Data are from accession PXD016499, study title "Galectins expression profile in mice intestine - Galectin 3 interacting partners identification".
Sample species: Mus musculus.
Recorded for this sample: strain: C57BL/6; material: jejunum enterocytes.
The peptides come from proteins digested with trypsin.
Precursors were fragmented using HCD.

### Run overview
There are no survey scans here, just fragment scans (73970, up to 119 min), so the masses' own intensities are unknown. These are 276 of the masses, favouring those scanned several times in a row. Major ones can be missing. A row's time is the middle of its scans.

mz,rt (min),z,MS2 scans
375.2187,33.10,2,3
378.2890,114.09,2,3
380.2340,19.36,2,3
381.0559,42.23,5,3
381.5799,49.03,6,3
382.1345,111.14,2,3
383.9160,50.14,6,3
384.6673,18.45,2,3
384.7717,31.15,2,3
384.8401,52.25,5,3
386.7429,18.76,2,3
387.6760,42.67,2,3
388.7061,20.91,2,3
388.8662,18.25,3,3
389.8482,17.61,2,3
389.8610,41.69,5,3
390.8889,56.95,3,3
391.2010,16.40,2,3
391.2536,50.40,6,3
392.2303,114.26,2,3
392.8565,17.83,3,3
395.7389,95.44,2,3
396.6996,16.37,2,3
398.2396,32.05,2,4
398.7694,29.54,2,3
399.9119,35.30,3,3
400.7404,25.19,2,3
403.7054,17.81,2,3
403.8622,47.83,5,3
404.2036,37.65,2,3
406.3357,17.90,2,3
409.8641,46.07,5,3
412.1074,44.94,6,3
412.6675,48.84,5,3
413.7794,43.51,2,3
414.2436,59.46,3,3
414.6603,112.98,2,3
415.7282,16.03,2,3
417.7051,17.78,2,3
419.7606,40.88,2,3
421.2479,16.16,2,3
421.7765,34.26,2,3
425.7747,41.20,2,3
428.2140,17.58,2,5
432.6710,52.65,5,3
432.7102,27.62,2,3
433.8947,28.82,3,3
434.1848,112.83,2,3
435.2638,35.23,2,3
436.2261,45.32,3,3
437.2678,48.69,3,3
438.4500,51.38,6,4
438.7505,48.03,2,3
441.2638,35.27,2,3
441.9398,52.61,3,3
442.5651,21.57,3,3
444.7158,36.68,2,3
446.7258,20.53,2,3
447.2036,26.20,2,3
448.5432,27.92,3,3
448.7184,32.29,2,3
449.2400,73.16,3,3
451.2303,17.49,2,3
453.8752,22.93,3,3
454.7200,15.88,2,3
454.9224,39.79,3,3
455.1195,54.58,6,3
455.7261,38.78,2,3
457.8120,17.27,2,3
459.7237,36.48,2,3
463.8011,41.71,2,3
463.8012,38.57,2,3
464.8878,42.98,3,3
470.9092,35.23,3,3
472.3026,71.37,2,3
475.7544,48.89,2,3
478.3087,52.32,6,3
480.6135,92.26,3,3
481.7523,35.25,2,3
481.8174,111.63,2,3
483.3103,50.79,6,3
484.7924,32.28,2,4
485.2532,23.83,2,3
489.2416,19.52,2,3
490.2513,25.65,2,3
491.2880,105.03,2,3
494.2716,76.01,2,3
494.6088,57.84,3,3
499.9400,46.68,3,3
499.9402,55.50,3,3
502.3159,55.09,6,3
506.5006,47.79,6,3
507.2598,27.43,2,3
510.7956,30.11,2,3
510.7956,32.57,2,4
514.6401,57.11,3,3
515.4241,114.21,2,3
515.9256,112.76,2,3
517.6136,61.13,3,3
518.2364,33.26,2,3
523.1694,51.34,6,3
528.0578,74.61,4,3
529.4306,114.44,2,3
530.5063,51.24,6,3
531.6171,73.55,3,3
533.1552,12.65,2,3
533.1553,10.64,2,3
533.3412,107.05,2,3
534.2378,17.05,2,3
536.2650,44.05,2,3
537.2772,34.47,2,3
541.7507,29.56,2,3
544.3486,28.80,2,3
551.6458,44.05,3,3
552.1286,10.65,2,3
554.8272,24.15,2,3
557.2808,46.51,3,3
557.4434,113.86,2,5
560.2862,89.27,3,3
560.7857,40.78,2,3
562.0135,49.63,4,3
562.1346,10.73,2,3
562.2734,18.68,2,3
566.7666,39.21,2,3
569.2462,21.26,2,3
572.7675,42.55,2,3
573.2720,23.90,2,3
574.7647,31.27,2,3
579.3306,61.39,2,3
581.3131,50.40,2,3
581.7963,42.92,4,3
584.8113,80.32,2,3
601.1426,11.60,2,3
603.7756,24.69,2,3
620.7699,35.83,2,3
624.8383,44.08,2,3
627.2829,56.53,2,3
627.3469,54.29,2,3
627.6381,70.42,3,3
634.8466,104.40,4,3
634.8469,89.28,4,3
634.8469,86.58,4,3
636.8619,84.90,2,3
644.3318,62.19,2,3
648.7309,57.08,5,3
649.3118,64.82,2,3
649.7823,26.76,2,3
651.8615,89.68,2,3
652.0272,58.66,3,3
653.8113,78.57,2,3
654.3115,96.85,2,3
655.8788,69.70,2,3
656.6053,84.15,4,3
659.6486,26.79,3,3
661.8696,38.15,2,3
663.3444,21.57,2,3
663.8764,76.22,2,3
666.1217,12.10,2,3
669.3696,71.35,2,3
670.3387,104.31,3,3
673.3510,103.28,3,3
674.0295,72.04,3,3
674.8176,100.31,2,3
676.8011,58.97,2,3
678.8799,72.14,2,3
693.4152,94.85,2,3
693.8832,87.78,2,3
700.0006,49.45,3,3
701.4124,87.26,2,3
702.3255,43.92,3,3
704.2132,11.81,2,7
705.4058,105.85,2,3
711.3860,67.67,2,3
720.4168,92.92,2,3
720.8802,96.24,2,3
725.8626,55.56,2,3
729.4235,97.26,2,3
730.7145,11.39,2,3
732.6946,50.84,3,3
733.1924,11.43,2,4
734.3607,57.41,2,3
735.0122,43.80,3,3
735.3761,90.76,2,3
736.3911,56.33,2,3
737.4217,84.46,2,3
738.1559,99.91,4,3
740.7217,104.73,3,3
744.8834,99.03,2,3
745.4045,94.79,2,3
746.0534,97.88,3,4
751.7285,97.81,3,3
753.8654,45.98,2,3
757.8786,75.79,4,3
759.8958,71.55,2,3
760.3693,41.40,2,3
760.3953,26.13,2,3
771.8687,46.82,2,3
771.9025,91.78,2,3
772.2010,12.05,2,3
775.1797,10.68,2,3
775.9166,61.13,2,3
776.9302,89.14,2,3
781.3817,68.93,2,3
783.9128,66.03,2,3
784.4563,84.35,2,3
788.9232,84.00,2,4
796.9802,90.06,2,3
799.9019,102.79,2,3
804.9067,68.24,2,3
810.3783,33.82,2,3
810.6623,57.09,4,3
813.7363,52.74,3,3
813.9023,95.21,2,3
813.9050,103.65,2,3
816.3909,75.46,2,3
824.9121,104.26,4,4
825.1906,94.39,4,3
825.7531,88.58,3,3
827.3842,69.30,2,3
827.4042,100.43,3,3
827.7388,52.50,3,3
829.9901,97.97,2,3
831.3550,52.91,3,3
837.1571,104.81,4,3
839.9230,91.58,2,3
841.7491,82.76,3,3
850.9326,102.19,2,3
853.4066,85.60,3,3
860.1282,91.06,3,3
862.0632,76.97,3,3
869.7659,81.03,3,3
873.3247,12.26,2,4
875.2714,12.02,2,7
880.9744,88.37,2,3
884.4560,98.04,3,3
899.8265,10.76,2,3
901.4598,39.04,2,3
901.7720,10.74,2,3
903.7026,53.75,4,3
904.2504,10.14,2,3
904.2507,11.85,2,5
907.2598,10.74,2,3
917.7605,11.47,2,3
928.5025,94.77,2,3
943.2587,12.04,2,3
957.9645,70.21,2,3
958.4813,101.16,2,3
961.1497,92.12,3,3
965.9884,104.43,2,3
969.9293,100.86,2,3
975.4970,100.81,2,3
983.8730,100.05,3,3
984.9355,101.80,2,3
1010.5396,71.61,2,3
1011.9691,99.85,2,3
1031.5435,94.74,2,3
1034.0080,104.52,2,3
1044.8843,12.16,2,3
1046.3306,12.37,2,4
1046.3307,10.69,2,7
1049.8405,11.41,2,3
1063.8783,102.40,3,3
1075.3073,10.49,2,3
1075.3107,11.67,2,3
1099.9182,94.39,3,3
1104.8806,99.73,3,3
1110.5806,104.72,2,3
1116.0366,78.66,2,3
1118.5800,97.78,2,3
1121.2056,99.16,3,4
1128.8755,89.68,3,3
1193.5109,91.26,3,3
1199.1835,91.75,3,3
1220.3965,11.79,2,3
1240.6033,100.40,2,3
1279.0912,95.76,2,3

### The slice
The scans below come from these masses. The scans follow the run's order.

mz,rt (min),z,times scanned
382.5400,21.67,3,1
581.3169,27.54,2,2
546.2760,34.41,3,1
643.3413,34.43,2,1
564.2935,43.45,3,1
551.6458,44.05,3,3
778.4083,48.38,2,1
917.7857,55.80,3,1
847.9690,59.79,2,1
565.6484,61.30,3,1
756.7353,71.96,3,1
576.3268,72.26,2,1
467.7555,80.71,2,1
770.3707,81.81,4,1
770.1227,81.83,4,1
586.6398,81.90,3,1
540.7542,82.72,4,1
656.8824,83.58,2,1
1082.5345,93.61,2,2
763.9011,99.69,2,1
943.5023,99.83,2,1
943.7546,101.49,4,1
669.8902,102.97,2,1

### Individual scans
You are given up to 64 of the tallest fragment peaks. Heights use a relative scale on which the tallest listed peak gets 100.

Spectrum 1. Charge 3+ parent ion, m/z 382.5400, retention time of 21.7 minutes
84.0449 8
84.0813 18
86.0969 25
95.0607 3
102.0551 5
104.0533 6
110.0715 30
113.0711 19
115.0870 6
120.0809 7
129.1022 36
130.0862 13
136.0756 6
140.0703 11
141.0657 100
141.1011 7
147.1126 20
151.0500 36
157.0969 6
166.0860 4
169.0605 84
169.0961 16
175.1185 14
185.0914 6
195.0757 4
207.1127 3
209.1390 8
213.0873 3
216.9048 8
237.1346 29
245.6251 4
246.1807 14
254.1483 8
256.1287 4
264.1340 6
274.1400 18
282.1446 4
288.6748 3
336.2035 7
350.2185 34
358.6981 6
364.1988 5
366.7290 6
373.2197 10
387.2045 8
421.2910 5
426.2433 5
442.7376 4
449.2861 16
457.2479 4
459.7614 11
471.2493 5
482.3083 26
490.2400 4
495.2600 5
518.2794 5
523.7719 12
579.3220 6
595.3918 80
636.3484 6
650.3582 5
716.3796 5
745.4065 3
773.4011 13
Putative peptide: VGPRPVEHPAS (confidence 90%)
Marked peaks:
274.1400	y3 +PAS
495.2600	y9++
523.7719	y10++ +G
157.0969	b2 +VG
254.1483	b3 +P
256.1287	y3-H2O
129.1022	a2
84.0449	Imm-E-H2O
102.0551	Imm-E
110.0715	Imm-H

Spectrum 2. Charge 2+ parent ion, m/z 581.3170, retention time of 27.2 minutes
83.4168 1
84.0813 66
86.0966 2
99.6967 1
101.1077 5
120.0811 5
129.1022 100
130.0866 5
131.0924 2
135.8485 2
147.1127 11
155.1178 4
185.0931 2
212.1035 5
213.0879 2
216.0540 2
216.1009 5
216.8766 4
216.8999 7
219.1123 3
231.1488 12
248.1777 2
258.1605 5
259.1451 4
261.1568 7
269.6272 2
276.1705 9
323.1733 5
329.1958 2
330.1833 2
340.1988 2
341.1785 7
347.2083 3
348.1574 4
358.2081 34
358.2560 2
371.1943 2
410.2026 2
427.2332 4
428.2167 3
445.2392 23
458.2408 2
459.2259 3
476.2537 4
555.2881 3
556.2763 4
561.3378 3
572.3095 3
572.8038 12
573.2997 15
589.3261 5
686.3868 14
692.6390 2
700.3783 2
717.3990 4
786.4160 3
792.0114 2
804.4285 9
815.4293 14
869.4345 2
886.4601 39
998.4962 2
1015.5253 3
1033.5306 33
Putative peptide: KFAELQSPNK (confidence 99%)
Marked peaks:
147.1127	y1 +K
261.1568	y2 +N
358.2081	y3 +P
445.2392	y4 +S
573.2997	y5 +Q
686.3868	y6 +L
815.4293	y7 +E
886.4601	y8 +A
1033.5306	y9 +F
276.1705	b2 +KF
347.2083	b3 +A
476.2537	b4 +E
589.3261	b5 +L
717.3990	b6 +Q
804.4285	b7 +S
1015.5253	b9 +PN
129.1022	y1-H2O
130.0866	y1-NH3
340.1988	y3-H2O
341.1785	y3-NH3
427.2332	y4-H2O
428.2167	y4-NH3
555.2881	y5-H2O
556.2763	y5-NH3
869.4345	y8-NH3
258.1605	b2-H2O
259.1451	b2-NH3
329.1958	b3-H2O
330.1833	b3-NH3
458.2408	b4-H2O
459.2259	b4-NH3
700.3783	b6-NH3
786.4160	b7-H2O
998.4962	b9-NH3
101.1077	a1
248.1777	a2
561.3378	a5
572.3095	parent-H2O++
572.8038	parent-NH3++
185.0931	int SP
212.1035	int PN
219.1123	int FA
348.1574	int FAE
371.1943	int ELQ
84.0813	Imm-K-NH3
86.0966	Imm-L/I
120.0811	Imm-F

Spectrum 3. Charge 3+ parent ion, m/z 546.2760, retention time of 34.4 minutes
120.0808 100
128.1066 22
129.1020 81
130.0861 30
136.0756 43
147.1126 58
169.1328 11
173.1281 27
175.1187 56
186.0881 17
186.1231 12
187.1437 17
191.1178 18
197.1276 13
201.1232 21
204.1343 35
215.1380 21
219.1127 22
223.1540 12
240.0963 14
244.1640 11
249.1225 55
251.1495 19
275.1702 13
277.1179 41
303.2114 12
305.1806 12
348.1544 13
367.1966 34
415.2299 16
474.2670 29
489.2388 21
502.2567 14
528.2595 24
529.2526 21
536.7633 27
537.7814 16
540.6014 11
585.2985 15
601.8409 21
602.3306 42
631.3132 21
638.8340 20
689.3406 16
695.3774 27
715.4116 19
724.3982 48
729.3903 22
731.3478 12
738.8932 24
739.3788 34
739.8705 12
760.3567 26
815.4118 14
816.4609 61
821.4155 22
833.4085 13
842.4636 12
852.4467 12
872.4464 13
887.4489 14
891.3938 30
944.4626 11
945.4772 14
Putative peptide: C[Carbamidomethyl]SLFRPVDETEKR (confidence 90%)
Marked peaks:
175.1187	y1 +R
303.2114	y2 +K
638.8340	y10++
695.3774	y11++ +L
738.8932	y12++ +S
415.2299	y3-NH3
540.6014	parent-NH3+++
120.0808	Imm-F
Probable co-eluting peptide: FETLQAQAGK/2 at m/z 546.79, with y1 147.1126, y2 204.1343, y3 275.1702, b2 277.1179, y5 474.2670, y7 715.4116, y8 816.4609

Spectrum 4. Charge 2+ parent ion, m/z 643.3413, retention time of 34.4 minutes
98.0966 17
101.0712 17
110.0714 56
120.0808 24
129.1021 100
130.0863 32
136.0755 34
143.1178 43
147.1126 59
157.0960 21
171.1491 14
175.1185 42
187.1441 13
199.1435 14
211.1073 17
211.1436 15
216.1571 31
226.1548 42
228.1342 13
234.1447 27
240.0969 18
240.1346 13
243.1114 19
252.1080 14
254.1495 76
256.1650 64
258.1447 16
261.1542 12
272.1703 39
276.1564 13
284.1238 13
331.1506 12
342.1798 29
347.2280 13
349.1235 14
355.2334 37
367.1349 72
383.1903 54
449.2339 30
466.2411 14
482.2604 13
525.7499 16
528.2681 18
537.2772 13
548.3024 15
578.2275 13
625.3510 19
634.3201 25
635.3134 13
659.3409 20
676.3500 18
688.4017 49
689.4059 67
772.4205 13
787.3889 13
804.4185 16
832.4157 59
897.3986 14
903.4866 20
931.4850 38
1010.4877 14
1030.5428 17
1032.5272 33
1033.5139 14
Putative peptide: [Delta:H(2)C(2)]-VQEVQQVSTNK (confidence 90%)
Marked peaks:
147.1126	y1 +K
261.1542	y2 +N
449.2339	y4 +ST
548.3024	y5 +V
804.4185	y7 +QQ
903.4866	y8 +V
1032.5272	y9 +E
254.1495	b2 +[Delta:H(2)C(2)]-VQ
383.1903	b3 +E
482.2604	b4 +V
129.1021	y1-H2O
130.0863	y1-NH3
659.3409	y6-NH3
787.3889	y7-NH3
98.0966	a1
226.1548	a2
101.0712	Imm-Q

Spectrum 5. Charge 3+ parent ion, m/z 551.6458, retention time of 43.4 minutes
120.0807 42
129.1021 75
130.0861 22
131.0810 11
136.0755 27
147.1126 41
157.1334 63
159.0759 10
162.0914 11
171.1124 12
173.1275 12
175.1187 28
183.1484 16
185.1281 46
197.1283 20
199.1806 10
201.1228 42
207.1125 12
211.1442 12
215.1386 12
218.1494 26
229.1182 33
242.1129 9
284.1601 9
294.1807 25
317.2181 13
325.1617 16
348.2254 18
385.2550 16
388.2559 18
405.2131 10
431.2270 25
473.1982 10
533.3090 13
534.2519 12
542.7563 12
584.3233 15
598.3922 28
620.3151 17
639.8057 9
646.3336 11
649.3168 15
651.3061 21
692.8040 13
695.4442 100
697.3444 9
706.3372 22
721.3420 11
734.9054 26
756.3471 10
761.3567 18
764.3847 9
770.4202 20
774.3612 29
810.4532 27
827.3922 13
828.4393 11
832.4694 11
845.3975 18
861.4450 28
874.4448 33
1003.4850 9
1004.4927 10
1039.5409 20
Putative peptide: IASTLKDNDPPIAVAK (confidence 99%)
Marked peaks:
147.1126	y1 +K
218.1494	y2 +A
317.2181	y3 +V
388.2559	y4 +A
598.3922	y6 +PI
695.4442	y7 +P
348.2254	y7++
1039.5409	y10 +DND
584.3233	y11++ +K
734.9054	y14++ +STL
770.4202	y15++ +A
185.1281	b2 +IA
129.1021	y1-H2O
130.0861	y1-NH3
201.1228	y2-NH3
157.1334	a2
473.1982	int KDND

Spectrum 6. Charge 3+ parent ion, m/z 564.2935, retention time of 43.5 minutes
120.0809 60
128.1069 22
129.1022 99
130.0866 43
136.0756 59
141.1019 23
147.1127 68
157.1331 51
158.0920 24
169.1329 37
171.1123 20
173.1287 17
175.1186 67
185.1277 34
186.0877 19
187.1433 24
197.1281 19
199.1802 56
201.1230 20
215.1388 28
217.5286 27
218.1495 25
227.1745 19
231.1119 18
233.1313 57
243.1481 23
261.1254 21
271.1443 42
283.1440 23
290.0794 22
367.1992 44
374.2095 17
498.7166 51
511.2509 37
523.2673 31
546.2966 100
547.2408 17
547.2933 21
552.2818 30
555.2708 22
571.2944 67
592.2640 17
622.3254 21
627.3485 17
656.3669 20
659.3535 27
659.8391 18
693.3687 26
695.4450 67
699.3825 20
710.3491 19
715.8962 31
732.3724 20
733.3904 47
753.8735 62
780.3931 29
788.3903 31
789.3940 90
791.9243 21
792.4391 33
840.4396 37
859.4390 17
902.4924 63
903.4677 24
Compared with scan 5, the neutral mass is about 37.94 Da heavier. Shared peaks include that scan's b2, y1, y2 and y7. Moved by the same mass, divided by the ion's charge: that scan's y14++ to 753.8735, y15++ to 789.3940.
Putative peptide: IASTLKDNDPPIAVAK plus a calcium ion in place of two protons (+37.947 Da), site not determined (confidence 90%)
Marked peaks:
147.1127	y1 +K
218.1495	y2 +A
695.4450	y7
659.8391	y12++
710.3491	y13++ +T
753.8735	y14++ +S
789.3940	y15++ +A
185.1277	b2 +IA
498.7166	b9++
547.2408	b10++ +P
129.1022	y1-H2O
130.0866	y1-NH3
201.1230	y2-NH3
780.3931	y15-H2O++
157.1331	a2

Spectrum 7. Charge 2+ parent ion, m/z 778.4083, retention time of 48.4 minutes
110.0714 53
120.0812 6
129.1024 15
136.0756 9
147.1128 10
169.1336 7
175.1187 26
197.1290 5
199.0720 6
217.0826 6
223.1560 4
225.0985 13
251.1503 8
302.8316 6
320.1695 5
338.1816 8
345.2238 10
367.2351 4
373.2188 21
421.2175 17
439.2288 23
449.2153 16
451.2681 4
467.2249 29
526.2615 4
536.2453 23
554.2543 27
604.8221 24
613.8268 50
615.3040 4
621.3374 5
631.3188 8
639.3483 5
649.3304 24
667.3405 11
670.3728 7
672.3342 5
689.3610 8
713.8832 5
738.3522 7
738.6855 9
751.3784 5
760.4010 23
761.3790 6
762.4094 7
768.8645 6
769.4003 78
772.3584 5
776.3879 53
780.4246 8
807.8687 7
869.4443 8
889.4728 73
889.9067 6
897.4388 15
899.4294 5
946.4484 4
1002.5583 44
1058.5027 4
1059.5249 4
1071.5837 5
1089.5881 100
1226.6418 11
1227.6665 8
Putative peptide: ESLHSIISNTEAVR (confidence 99%)
Marked peaks:
175.1187	y1 +R
345.2238	y3 +AV
689.3610	y6 +NTE
776.3879	y7 +S
889.4728	y8 +I
1002.5583	y9 +I
1089.5881	y10 +S
1226.6418	y11 +H
613.8268	y11++
670.3728	y12++ +L
713.8832	y13++ +S
217.0826	b2 +ES
467.2249	b4 +LH
554.2543	b5 +S
667.3405	b6 +I
780.4246	b7 +I
672.3342	y6-NH3
1071.5837	y10-H2O
604.8221	y11-H2O++
199.0720	b2-H2O
449.2153	b4-H2O
536.2453	b5-H2O
649.3304	b6-H2O
762.4094	b7-H2O
439.2288	a4
526.2615	a5
639.3483	a6
769.4003	parent-H2O++
223.1560	int LH-CO
225.0985	int HS
251.1503	int LH
320.1695	int SLH-H2O
338.1816	int SLH
451.2681	int LHSI
110.0714	Imm-H

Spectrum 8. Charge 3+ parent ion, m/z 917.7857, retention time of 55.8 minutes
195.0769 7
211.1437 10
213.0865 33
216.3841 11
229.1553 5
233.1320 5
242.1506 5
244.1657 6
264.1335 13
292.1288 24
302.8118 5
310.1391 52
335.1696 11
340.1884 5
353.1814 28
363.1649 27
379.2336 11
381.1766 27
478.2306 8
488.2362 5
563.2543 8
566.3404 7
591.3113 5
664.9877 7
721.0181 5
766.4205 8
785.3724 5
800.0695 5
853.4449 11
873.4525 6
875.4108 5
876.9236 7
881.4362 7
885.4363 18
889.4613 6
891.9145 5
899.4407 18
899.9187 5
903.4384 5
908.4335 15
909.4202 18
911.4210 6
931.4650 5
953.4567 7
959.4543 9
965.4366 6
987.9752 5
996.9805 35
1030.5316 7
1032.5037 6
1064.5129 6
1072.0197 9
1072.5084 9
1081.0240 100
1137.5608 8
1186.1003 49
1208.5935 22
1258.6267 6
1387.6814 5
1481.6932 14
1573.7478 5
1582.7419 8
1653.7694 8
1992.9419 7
Putative peptide: [Delta:H(2)C(2)]-EGPAPIPAPLEATGSEPTEDAEGHKPK (confidence 85%)
Marked peaks:
244.1657	y2 +PK
566.3404	y5 +GHK
766.4205	y7 +AE
881.4362	y8 +D
1208.5935	y11 +PTE
1481.6932	y14 +GSE
1582.7419	y15 +T
1653.7694	y16 +A
891.9145	y17++ +E
1992.9419	y19 +PL
996.9805	y19++
1032.5037	y20++ +A
1081.0240	y21++ +P
1137.5608	y22++ +I
1186.1003	y23++ +P
213.0865	b2 +[Delta:H(2)C(2)]-EG
310.1391	b3 +P
381.1766	b4 +A
478.2306	b5 +P
591.3113	b6 +I
987.9752	y19-H2O++
1072.0197	y21-H2O++
1072.5084	y21-NH3++
195.0769	b2-H2O
292.1288	b3-H2O
363.1649	b4-H2O
353.1814	a4
211.1437	int PI
340.1884	int PLE
379.2336	int PAPI

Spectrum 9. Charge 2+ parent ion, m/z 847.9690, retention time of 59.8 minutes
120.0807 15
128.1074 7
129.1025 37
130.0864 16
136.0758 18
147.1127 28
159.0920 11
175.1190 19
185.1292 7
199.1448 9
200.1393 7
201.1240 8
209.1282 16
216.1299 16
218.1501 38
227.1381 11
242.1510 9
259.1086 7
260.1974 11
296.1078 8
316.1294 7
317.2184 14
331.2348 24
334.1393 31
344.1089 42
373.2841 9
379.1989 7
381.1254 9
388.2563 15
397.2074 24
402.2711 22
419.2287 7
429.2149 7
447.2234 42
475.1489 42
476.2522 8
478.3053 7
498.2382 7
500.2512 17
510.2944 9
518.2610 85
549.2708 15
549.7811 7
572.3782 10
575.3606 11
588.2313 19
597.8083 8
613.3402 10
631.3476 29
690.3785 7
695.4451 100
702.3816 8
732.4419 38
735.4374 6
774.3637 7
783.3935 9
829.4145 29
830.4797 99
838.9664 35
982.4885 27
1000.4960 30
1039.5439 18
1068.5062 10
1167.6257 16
Relative to scan 5, this peptide measures about 42.01 Da heavier. The peaks in common include that scan's y1, y2, y3, y4, y7 and y10. Shifted by that mass: scan 5's b2 to 227.1381.
Putative peptide: [Acetyl]-IASTLKDNDPPIAVAK (confidence 85%)
Marked peaks:
147.1127	y1 +K
218.1501	y2 +A
317.2184	y3 +V
388.2563	y4 +A
695.4451	y7 +PPI
1039.5439	y10 +DND
1167.6257	y11 +K
227.1381	b2 +[Acetyl]-IA
1000.4960	b9
549.2708	b10++ +P
597.8083	b11++ +P
129.1025	y1-H2O
130.0864	y1-NH3
200.1393	y2-H2O
201.1240	y2-NH3
209.1282	b2-H2O
397.2074	b4-H2O
510.2944	b5-H2O
982.4885	b9-H2O
128.1074	a1
199.1448	a2
838.9664	parent-H2O++
242.1510	int AVA
478.3053	int PPIAV

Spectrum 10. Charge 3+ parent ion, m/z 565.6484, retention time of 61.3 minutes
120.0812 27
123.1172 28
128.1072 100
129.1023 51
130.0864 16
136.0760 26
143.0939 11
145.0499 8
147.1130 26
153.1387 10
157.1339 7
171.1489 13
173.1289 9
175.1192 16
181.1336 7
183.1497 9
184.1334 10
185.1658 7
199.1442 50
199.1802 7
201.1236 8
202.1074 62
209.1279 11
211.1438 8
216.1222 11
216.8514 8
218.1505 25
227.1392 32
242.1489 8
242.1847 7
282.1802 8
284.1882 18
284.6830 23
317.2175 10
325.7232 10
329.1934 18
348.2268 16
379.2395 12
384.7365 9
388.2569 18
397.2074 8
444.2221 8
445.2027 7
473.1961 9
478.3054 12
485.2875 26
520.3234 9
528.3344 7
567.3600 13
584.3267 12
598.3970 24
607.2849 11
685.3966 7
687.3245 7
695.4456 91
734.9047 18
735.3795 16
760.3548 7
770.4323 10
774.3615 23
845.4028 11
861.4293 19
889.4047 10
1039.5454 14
Same neutral mass as scan 9, in a different charge state, but 2 min later. Recurring here: scan 9's b2, y1, y2, y3, y4, y7 and y10.
Putative peptide: [Acetyl]-IASTLKDNDPPIAVAK (confidence 85%)
Marked peaks:
147.1130	y1 +K
218.1505	y2 +A
317.2175	y3 +V
388.2569	y4 +A
598.3970	y6 +PI
695.4456	y7 +P
348.2268	y7++
1039.5454	y10 +DND
584.3267	y11++ +K
734.9047	y14++ +STL
227.1392	b2 +[Acetyl]-IA
129.1023	y1-H2O
130.0864	y1-NH3
201.1236	y2-NH3
209.1279	b2-H2O
397.2074	b4-H2O
128.1072	a1
199.1442	a2
183.1497	int PI-CO
211.1438	int PI
242.1489	int AVA
242.1847	int LK
282.1802	int PIA
478.3054	int PPIAV

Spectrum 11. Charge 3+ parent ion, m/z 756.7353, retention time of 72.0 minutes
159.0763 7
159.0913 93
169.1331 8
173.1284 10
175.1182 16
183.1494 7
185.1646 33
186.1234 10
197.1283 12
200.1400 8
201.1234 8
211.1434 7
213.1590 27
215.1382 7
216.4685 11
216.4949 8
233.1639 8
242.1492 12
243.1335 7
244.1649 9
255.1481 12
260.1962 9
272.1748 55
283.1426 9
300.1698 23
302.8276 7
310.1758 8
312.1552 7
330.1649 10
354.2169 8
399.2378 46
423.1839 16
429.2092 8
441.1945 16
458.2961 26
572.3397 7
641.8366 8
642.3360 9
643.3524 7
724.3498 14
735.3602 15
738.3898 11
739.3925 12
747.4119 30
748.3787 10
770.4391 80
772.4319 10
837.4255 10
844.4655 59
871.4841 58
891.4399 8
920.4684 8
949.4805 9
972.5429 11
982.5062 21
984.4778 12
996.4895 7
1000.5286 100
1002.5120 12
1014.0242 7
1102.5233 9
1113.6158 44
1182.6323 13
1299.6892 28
Putative peptide: no reliable match

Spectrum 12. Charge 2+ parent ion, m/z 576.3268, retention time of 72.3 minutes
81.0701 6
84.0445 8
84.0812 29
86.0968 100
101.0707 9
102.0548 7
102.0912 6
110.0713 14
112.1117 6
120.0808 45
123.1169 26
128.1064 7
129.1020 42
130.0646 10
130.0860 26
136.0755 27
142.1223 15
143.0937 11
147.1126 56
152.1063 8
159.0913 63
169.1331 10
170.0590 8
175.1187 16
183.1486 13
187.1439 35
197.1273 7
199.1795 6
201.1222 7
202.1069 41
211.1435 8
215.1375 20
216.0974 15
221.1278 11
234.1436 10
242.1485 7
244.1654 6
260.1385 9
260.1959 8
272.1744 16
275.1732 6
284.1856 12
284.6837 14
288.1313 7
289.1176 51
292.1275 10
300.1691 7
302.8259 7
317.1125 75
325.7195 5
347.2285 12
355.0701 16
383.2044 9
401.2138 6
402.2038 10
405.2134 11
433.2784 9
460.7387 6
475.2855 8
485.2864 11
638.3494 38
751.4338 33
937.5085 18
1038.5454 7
Putative peptide: LTWLYQLSK (confidence 99%)
Marked peaks:
147.1126	y1 +K
234.1436	y2 +S
347.2285	y3 +L
475.2855	y4 +Q
638.3494	y5 +Y
751.4338	y6 +L
937.5085	y7 +W
1038.5454	y8 +T
215.1375	b2 +LT
401.2138	b3 +W
129.1020	y1-H2O
130.0860	y1-NH3
460.7387	y7-NH3++
197.1273	b2-H2O
383.2044	b3-H2O
187.1439	a2
201.1222	int LS
242.1485	int QL
260.1385	int TW-CO
272.1744	int WL-CO
288.1313	int TW
292.1275	int YQ
300.1691	int WL
405.2134	int LYQ
84.0445	Imm-Q-NH3
84.0812	Imm-K-NH3
86.0968	Imm-L/I
101.0707	Imm-Q
136.0755	Imm-Y
159.0913	Imm-W

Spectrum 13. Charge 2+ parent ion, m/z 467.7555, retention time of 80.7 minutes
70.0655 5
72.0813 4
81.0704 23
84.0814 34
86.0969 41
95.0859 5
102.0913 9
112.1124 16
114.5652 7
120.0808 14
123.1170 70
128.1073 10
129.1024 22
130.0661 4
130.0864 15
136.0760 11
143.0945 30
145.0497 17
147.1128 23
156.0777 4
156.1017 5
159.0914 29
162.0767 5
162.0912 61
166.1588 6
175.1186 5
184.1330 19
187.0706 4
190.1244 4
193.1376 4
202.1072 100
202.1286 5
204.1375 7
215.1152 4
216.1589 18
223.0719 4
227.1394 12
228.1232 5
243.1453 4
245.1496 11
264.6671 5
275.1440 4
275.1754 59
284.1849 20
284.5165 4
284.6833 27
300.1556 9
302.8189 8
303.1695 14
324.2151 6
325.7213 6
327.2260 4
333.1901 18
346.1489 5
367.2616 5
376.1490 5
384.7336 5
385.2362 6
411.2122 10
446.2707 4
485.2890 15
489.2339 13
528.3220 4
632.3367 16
Putative peptide: [Delta:H(2)C(2)]-IYGELWK (confidence 35%)
Marked peaks:
147.1128	y1 +K
333.1901	y2 +W
446.2707	y3 +L
632.3367	y5 +GE
303.1695	b2 +[Delta:H(2)C(2)]-IY
489.2339	b4 +GE
129.1024	y1-H2O
130.0864	y1-NH3
112.1124	a1
275.1754	a2
300.1556	int GEL
84.0814	Imm-K-NH3
86.0969	Imm-L/I
136.0760	Imm-Y
159.0914	Imm-W

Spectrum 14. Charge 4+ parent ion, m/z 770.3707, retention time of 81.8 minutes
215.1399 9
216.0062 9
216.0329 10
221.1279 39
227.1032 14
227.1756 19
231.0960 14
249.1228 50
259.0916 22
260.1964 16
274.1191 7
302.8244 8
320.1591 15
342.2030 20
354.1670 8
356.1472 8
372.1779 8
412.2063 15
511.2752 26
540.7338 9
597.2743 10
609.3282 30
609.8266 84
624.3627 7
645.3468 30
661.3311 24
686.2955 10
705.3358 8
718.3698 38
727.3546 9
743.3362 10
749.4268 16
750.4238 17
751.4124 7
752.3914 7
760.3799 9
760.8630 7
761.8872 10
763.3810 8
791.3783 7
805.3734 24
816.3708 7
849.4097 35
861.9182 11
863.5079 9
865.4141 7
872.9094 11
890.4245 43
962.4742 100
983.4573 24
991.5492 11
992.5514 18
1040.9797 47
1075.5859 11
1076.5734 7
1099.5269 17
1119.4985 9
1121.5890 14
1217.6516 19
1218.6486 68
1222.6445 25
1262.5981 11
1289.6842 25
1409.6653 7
Putative peptide: EELYQGDAFHQADTHIFIIMGASGDLAK as its M+1 isotope (confidence 40%) / EELYQ[Deamidated]GDAFHQADTHIFIIMGASGDLAK (confidence 10%) / EELYQGDAFHQ[Deamidated]ADTHIFIIMGASGDLAK (confidence 10%)
Marked peaks, assuming the first:
718.3698	y8
849.4097	y9 +M
1075.5859	y11 +II
1222.6445	y12 +F
259.0916	b2 +EE
372.1779	b3 +L
354.1670	b3-H2O
686.2955	b12-H2O++
231.0960	a2

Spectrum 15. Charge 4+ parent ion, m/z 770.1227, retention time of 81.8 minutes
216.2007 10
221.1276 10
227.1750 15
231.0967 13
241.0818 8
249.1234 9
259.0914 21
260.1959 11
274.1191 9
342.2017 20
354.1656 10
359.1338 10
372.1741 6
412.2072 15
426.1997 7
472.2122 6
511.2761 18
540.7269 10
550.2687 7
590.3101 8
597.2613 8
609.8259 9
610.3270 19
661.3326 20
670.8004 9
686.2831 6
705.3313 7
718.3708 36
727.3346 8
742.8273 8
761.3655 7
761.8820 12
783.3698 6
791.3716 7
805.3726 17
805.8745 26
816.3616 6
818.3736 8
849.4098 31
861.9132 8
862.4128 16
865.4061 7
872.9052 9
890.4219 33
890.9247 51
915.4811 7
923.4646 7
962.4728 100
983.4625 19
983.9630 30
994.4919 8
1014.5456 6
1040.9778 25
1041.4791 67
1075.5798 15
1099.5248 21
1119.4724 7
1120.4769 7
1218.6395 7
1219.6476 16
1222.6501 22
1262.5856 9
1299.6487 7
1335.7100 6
Putative peptide: EELYQGDAFHQADTHIFIIMGASGDLAK (confidence 90%)
Marked peaks:
590.3101	y6
718.3708	y8 +GA
849.4098	y9 +M
1075.5798	y11 +II
1222.6501	y12 +F
1335.7100	y13 +I
983.4625	y27+++
259.0914	b2 +EE
372.1741	b3 +L
241.0818	b2-H2O
354.1656	b3-H2O
231.0967	a2

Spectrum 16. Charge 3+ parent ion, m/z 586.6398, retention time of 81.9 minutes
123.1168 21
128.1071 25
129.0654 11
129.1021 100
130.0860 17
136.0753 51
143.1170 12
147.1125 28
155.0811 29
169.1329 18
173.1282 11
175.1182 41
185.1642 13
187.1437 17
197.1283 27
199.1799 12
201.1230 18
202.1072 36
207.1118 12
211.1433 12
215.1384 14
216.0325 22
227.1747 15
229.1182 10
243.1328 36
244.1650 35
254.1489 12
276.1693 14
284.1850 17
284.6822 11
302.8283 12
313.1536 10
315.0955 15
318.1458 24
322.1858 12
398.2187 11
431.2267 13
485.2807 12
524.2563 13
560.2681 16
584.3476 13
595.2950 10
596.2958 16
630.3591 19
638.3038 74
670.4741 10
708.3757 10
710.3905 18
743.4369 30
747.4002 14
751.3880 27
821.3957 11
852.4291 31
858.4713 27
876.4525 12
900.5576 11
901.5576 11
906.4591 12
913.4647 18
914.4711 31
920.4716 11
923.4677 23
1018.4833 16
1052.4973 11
Putative peptide: FKPGYLEATLNW[Oxidation]FR (confidence 90%)
Marked peaks:
175.1182	y1 +R
322.1858	y2 +F
524.2563	y3 +W[Oxidation]
638.3038	y4 +N
751.3880	y5 +L
852.4291	y6 +T
923.4677	y7 +A
1052.4973	y8 +E
276.1693	b2 +FK
906.4591	b8
207.1118	b4-NH3++
318.1458	int PGY
431.2267	int PGYL
560.2681	int PGYLE
136.0753	Imm-Y

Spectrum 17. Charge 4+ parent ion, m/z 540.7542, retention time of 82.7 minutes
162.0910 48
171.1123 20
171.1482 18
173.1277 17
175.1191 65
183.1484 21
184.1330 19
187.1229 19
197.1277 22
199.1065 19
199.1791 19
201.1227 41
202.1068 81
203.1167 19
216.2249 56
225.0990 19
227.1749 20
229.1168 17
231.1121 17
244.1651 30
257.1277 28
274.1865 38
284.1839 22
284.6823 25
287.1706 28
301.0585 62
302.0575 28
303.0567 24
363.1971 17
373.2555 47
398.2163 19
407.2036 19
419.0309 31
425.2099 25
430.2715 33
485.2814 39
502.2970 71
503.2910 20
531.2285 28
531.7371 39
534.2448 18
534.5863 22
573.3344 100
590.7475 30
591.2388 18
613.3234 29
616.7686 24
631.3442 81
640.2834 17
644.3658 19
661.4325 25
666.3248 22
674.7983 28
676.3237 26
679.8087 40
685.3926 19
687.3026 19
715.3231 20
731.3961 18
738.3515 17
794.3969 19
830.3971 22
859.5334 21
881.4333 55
Putative peptide: HSSIFDQLDVVSYEEVVR with a calcium ion in place of two protons (+37.947 Da); the site is not settled (confidence 90%)
Marked peaks:
175.1191	y1 +R
274.1865	y2 +V
373.2555	y3 +V
502.2970	y4 +E
631.3442	y5 +E
794.3969	y6 +Y
881.4333	y7 +S
616.7686	y10++ +D[Cation:Ca]VV
225.0990	b2 +HS
425.2099	b4 +SI
687.3026	b6 +FD
590.7475	b10++
640.2834	b11++ +V
485.2814	y4-NH3
613.3234	y5-H2O
407.2036	b4-H2O
674.7983	b12-H2O++

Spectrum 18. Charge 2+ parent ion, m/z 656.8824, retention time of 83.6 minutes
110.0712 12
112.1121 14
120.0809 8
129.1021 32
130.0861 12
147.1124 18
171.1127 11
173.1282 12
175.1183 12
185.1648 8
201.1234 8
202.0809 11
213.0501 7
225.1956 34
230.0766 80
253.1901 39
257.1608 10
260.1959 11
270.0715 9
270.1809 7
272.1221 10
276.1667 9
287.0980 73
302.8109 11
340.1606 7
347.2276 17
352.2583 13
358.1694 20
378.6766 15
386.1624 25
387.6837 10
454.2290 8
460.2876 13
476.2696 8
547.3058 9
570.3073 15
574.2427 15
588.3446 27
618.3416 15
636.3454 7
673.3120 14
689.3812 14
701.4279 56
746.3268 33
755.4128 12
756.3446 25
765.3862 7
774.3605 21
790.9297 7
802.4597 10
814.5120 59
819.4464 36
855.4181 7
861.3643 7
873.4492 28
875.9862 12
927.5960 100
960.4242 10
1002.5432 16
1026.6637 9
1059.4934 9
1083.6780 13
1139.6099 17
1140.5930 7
Putative peptide: NDGVLLLQALTR (confidence 99%)
Marked peaks:
175.1183	y1 +R
276.1667	y2 +T
460.2876	y4 +AL
588.3446	y5 +Q
701.4279	y6 +L
814.5120	y7 +L
927.5960	y8 +L
1026.6637	y9 +V
1083.6780	y10 +G
230.0766	b2 +ND
287.0980	b3 +G
386.1624	b4 +V
213.0501	b2-NH3
270.0715	b3-NH3
202.0809	a2
358.1694	a4
270.1809	int GVL
272.1221	int DGV
Probable co-eluting peptide: SKDDQVTVIGAGVTLHEALAAAESLK/4 at m/z 656.61, with y1 147.1124, y2 260.1959, y3 347.2276, y4 476.2696, y5 547.3058, b5 574.2427, y6 618.3416, b6 673.3120, y7 689.3812, b7 774.3605, y8 802.4597, y10 1002.5432, y11 1139.6099

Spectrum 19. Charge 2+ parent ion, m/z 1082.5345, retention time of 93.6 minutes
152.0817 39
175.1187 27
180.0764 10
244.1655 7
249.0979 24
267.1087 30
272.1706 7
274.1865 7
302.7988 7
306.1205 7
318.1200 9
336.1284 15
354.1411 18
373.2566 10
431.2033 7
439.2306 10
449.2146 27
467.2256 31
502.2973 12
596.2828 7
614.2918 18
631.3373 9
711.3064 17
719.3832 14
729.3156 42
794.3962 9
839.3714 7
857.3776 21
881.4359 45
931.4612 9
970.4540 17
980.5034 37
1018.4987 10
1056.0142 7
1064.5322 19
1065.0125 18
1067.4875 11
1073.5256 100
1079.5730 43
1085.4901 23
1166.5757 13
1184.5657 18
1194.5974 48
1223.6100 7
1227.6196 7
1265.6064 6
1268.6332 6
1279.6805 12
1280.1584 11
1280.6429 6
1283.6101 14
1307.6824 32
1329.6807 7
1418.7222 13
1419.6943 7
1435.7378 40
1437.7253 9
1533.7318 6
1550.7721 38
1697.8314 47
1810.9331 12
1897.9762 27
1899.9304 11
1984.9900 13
Against scan 17, this peptide measures about 4.07 Da heavier. Shared peaks include scan 17's y1, y2, y3, y4, y5, y6 and y7.
Putative peptide: [Acetyl]-HSSIFDQLDVVSYEEVVR (confidence 90%)
Marked peaks:
175.1187	y1 +R
274.1865	y2 +V
373.2566	y3 +V
502.2973	y4 +E
631.3373	y5 +E
794.3962	y6 +Y
881.4359	y7 +S
980.5034	y8 +V
1079.5730	y9 +V
1194.5974	y10 +D
1307.6824	y11 +L
1435.7378	y12 +Q
1550.7721	y13 +D
1697.8314	y14 +F
1810.9331	y15 +I
1897.9762	y16 +S
1984.9900	y17 +S
180.0764	b1 +[Acetyl]-H
267.1087	b2 +S
354.1411	b3 +S
467.2256	b4 +I
614.2918	b5 +F
729.3156	b6 +D
857.3776	b7 +Q
970.4540	b8 +L
1085.4901	b9 +D
1184.5657	b10 +V
1283.6101	b11 +V
1533.7318	b13 +SY
1418.7222	y12-NH3
249.0979	b2-H2O
336.1284	b3-H2O
449.2146	b4-H2O
596.2828	b5-H2O
711.3064	b6-H2O
839.3714	b7-H2O
1067.4875	b9-H2O
1265.6064	b11-H2O
152.0817	a1
439.2306	a4
1073.5256	parent-H2O++

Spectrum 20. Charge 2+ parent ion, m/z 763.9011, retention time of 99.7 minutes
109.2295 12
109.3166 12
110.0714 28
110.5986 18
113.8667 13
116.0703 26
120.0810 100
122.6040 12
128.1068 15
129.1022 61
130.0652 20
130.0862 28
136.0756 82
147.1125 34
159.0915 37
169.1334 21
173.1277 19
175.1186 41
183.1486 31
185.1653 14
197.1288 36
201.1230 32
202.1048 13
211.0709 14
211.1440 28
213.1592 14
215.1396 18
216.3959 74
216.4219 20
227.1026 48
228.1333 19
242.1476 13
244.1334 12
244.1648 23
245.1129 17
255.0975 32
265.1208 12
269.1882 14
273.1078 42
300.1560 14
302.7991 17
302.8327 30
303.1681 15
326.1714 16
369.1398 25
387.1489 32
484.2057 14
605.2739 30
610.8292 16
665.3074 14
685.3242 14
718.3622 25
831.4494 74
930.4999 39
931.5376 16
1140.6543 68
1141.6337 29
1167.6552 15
Putative peptide: [Acetyl]-TENPLVLIDEVDK (confidence 85%)
Marked peaks:
147.1125	y1 +K
605.2739	y5
718.3622	y6 +I
831.4494	y7 +L
930.4999	y8 +V
1140.6543	y10 +PL
273.1078	b2 +[Acetyl]-TE
387.1489	b3 +N
484.2057	b4 +P
129.1022	y1-H2O
130.0862	y1-NH3
244.1334	y2-H2O
255.0975	b2-H2O
369.1398	b3-H2O
116.0703	a1
245.1129	a2

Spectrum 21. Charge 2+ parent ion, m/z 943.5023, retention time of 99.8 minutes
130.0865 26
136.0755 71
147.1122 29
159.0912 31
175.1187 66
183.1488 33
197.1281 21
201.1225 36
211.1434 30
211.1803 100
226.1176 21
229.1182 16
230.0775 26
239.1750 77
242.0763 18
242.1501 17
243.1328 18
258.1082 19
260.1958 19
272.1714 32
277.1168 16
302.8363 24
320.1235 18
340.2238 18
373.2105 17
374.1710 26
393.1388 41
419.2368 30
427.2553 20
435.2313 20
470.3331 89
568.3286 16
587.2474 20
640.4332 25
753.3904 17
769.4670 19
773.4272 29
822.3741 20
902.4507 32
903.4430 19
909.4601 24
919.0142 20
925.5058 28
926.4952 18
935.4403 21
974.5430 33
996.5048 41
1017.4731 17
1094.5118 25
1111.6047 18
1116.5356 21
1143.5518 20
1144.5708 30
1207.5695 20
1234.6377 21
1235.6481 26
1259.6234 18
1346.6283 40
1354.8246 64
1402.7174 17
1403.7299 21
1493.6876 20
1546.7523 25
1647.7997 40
Putative peptide: [Delta:H(2)C(2)]-VLTSGC[Carbamidomethyl]DSSALEGLPLIK (confidence 85%)
Marked peaks:
147.1122	y1 +K
260.1958	y2 +I
470.3331	y4 +PL
640.4332	y6 +GL
769.4670	y7 +E
1402.7174	y13
1546.7523	y15 +SG
1647.7997	y16 +T
239.1750	b2 +[Delta:H(2)C(2)]-VL
340.2238	b3 +T
427.2553	b4 +S
130.0865	y1-NH3
211.1803	a2
1403.7299	y13 isotope

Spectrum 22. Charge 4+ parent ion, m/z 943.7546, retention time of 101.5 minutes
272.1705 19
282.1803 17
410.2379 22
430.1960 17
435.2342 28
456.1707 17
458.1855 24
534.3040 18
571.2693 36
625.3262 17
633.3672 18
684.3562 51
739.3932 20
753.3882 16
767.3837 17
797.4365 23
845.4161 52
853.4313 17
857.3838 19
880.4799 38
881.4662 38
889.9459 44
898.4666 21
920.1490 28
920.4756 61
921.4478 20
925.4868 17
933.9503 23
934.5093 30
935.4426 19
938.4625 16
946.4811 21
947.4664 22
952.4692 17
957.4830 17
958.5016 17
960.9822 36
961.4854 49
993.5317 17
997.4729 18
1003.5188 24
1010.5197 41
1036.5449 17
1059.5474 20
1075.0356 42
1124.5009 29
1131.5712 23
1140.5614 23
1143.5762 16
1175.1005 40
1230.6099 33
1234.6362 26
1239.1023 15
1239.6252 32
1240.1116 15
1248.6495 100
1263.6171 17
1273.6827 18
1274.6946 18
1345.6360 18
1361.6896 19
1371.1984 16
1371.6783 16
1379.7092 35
Putative peptide: AEQELLLTLPALQSLEVSETNQLPDQLFHNLHK as its M+3 isotope (confidence 90%)
Marked peaks:
1248.6495	y10
960.9822	y16++
1010.5197	y17++ +V
1075.0356	y18++ +E
1131.5712	y19++ +L
1175.1005	y20++ +S
1239.1023	y21++ +Q
1379.7092	y24++ +PAL
920.1490	y24+++
458.1855	b4
571.2693	b5 +L
684.3562	b6 +L
797.4365	b7 +L
952.4692	y16-NH3++
1230.6099	y21-NH3++
1371.1984	y24-NH3++
880.4799	b8-H2O
881.4662	b8-NH3
430.1960	a4
282.1803	int LPA
410.2379	int PALQ
920.4756	y24+++ isotope
961.4854	y16++ isotope

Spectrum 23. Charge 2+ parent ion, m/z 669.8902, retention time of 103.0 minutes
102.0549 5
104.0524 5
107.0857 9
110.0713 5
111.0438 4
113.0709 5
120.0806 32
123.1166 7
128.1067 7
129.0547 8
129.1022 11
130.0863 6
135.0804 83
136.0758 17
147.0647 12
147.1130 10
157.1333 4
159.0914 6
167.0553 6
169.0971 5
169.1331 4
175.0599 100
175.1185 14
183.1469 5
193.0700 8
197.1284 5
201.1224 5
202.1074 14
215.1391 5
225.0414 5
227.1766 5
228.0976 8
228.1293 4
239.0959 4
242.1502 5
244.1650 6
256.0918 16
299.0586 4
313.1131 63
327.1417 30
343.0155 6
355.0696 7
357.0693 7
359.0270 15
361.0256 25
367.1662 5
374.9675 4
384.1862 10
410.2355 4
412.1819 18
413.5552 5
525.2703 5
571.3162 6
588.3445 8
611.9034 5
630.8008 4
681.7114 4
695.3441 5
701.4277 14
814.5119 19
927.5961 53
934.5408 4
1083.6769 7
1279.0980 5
Compared with scan 18, the neutral mass is about 26.02 Da heavier. Recurring here: that scan's y1, y5, y6, y7, y8 and y10. Shifted by that mass: scan 18's b2 to 256.0918, b3 to 313.1131, b4 to 412.1819.
Putative peptide: [Delta:H(2)C(2)]-NDGVLLLQALTR (confidence 90%)
Marked peaks:
175.1185	y1 +R
588.3445	y5
701.4277	y6 +L
814.5119	y7 +L
927.5961	y8 +L
1083.6769	y10 +GV
256.0918	b2 +[Delta:H(2)C(2)]-ND
313.1131	b3 +G
412.1819	b4 +V
525.2703	b5 +L
571.3162	y5-NH3
113.0709	a1
228.0976	a2
384.1862	a4

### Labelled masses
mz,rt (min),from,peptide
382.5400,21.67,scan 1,VGPRPVEHPAS
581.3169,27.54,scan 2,KFAELQSPNK
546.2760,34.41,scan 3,C[Carbamidomethyl]SLFRPVDETEKR
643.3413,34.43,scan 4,[Delta:H(2)C(2)]-VQEVQQVSTNK
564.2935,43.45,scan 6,"IASTLKDNDPPIAVAK plus a calcium ion in place of two protons (+37.947 Da), site not determined"
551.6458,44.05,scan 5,IASTLKDNDPPIAVAK
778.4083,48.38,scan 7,ESLHSIISNTEAVR
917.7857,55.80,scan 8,[Delta:H(2)C(2)]-EGPAPIPAPLEATGSEPTEDAEGHKPK
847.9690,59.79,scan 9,[Acetyl]-IASTLKDNDPPIAVAK
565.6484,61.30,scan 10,[Acetyl]-IASTLKDNDPPIAVAK
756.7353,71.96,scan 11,unassigned
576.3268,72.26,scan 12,LTWLYQLSK
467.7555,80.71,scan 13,[Delta:H(2)C(2)]-IYGELWK (only a guess)
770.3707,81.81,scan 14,EELYQGDAFHQADTHIFIIMGASGDLAK as its M+1 isotope (only a guess)
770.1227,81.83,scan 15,EELYQGDAFHQADTHIFIIMGASGDLAK
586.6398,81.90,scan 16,FKPGYLEATLNW[Oxidation]FR
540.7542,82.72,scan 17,"HSSIFDQLDVVSYEEVVR and a calcium ion in place of two protons (+37.947 Da), position not fixed by the fragments"
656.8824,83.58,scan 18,NDGVLLLQALTR
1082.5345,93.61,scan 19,[Acetyl]-HSSIFDQLDVVSYEEVVR
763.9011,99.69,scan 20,[Acetyl]-TENPLVLIDEVDK
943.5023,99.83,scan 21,[Delta:H(2)C(2)]-VLTSGC[Carbamidomethyl]DSSALEGLPLIK
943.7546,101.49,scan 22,AEQELLLTLPALQSLEVSETNQLPDQLFHNLHK as its M+3 isotope
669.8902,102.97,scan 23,[Delta:H(2)C(2)]-NDGVLLLQALTR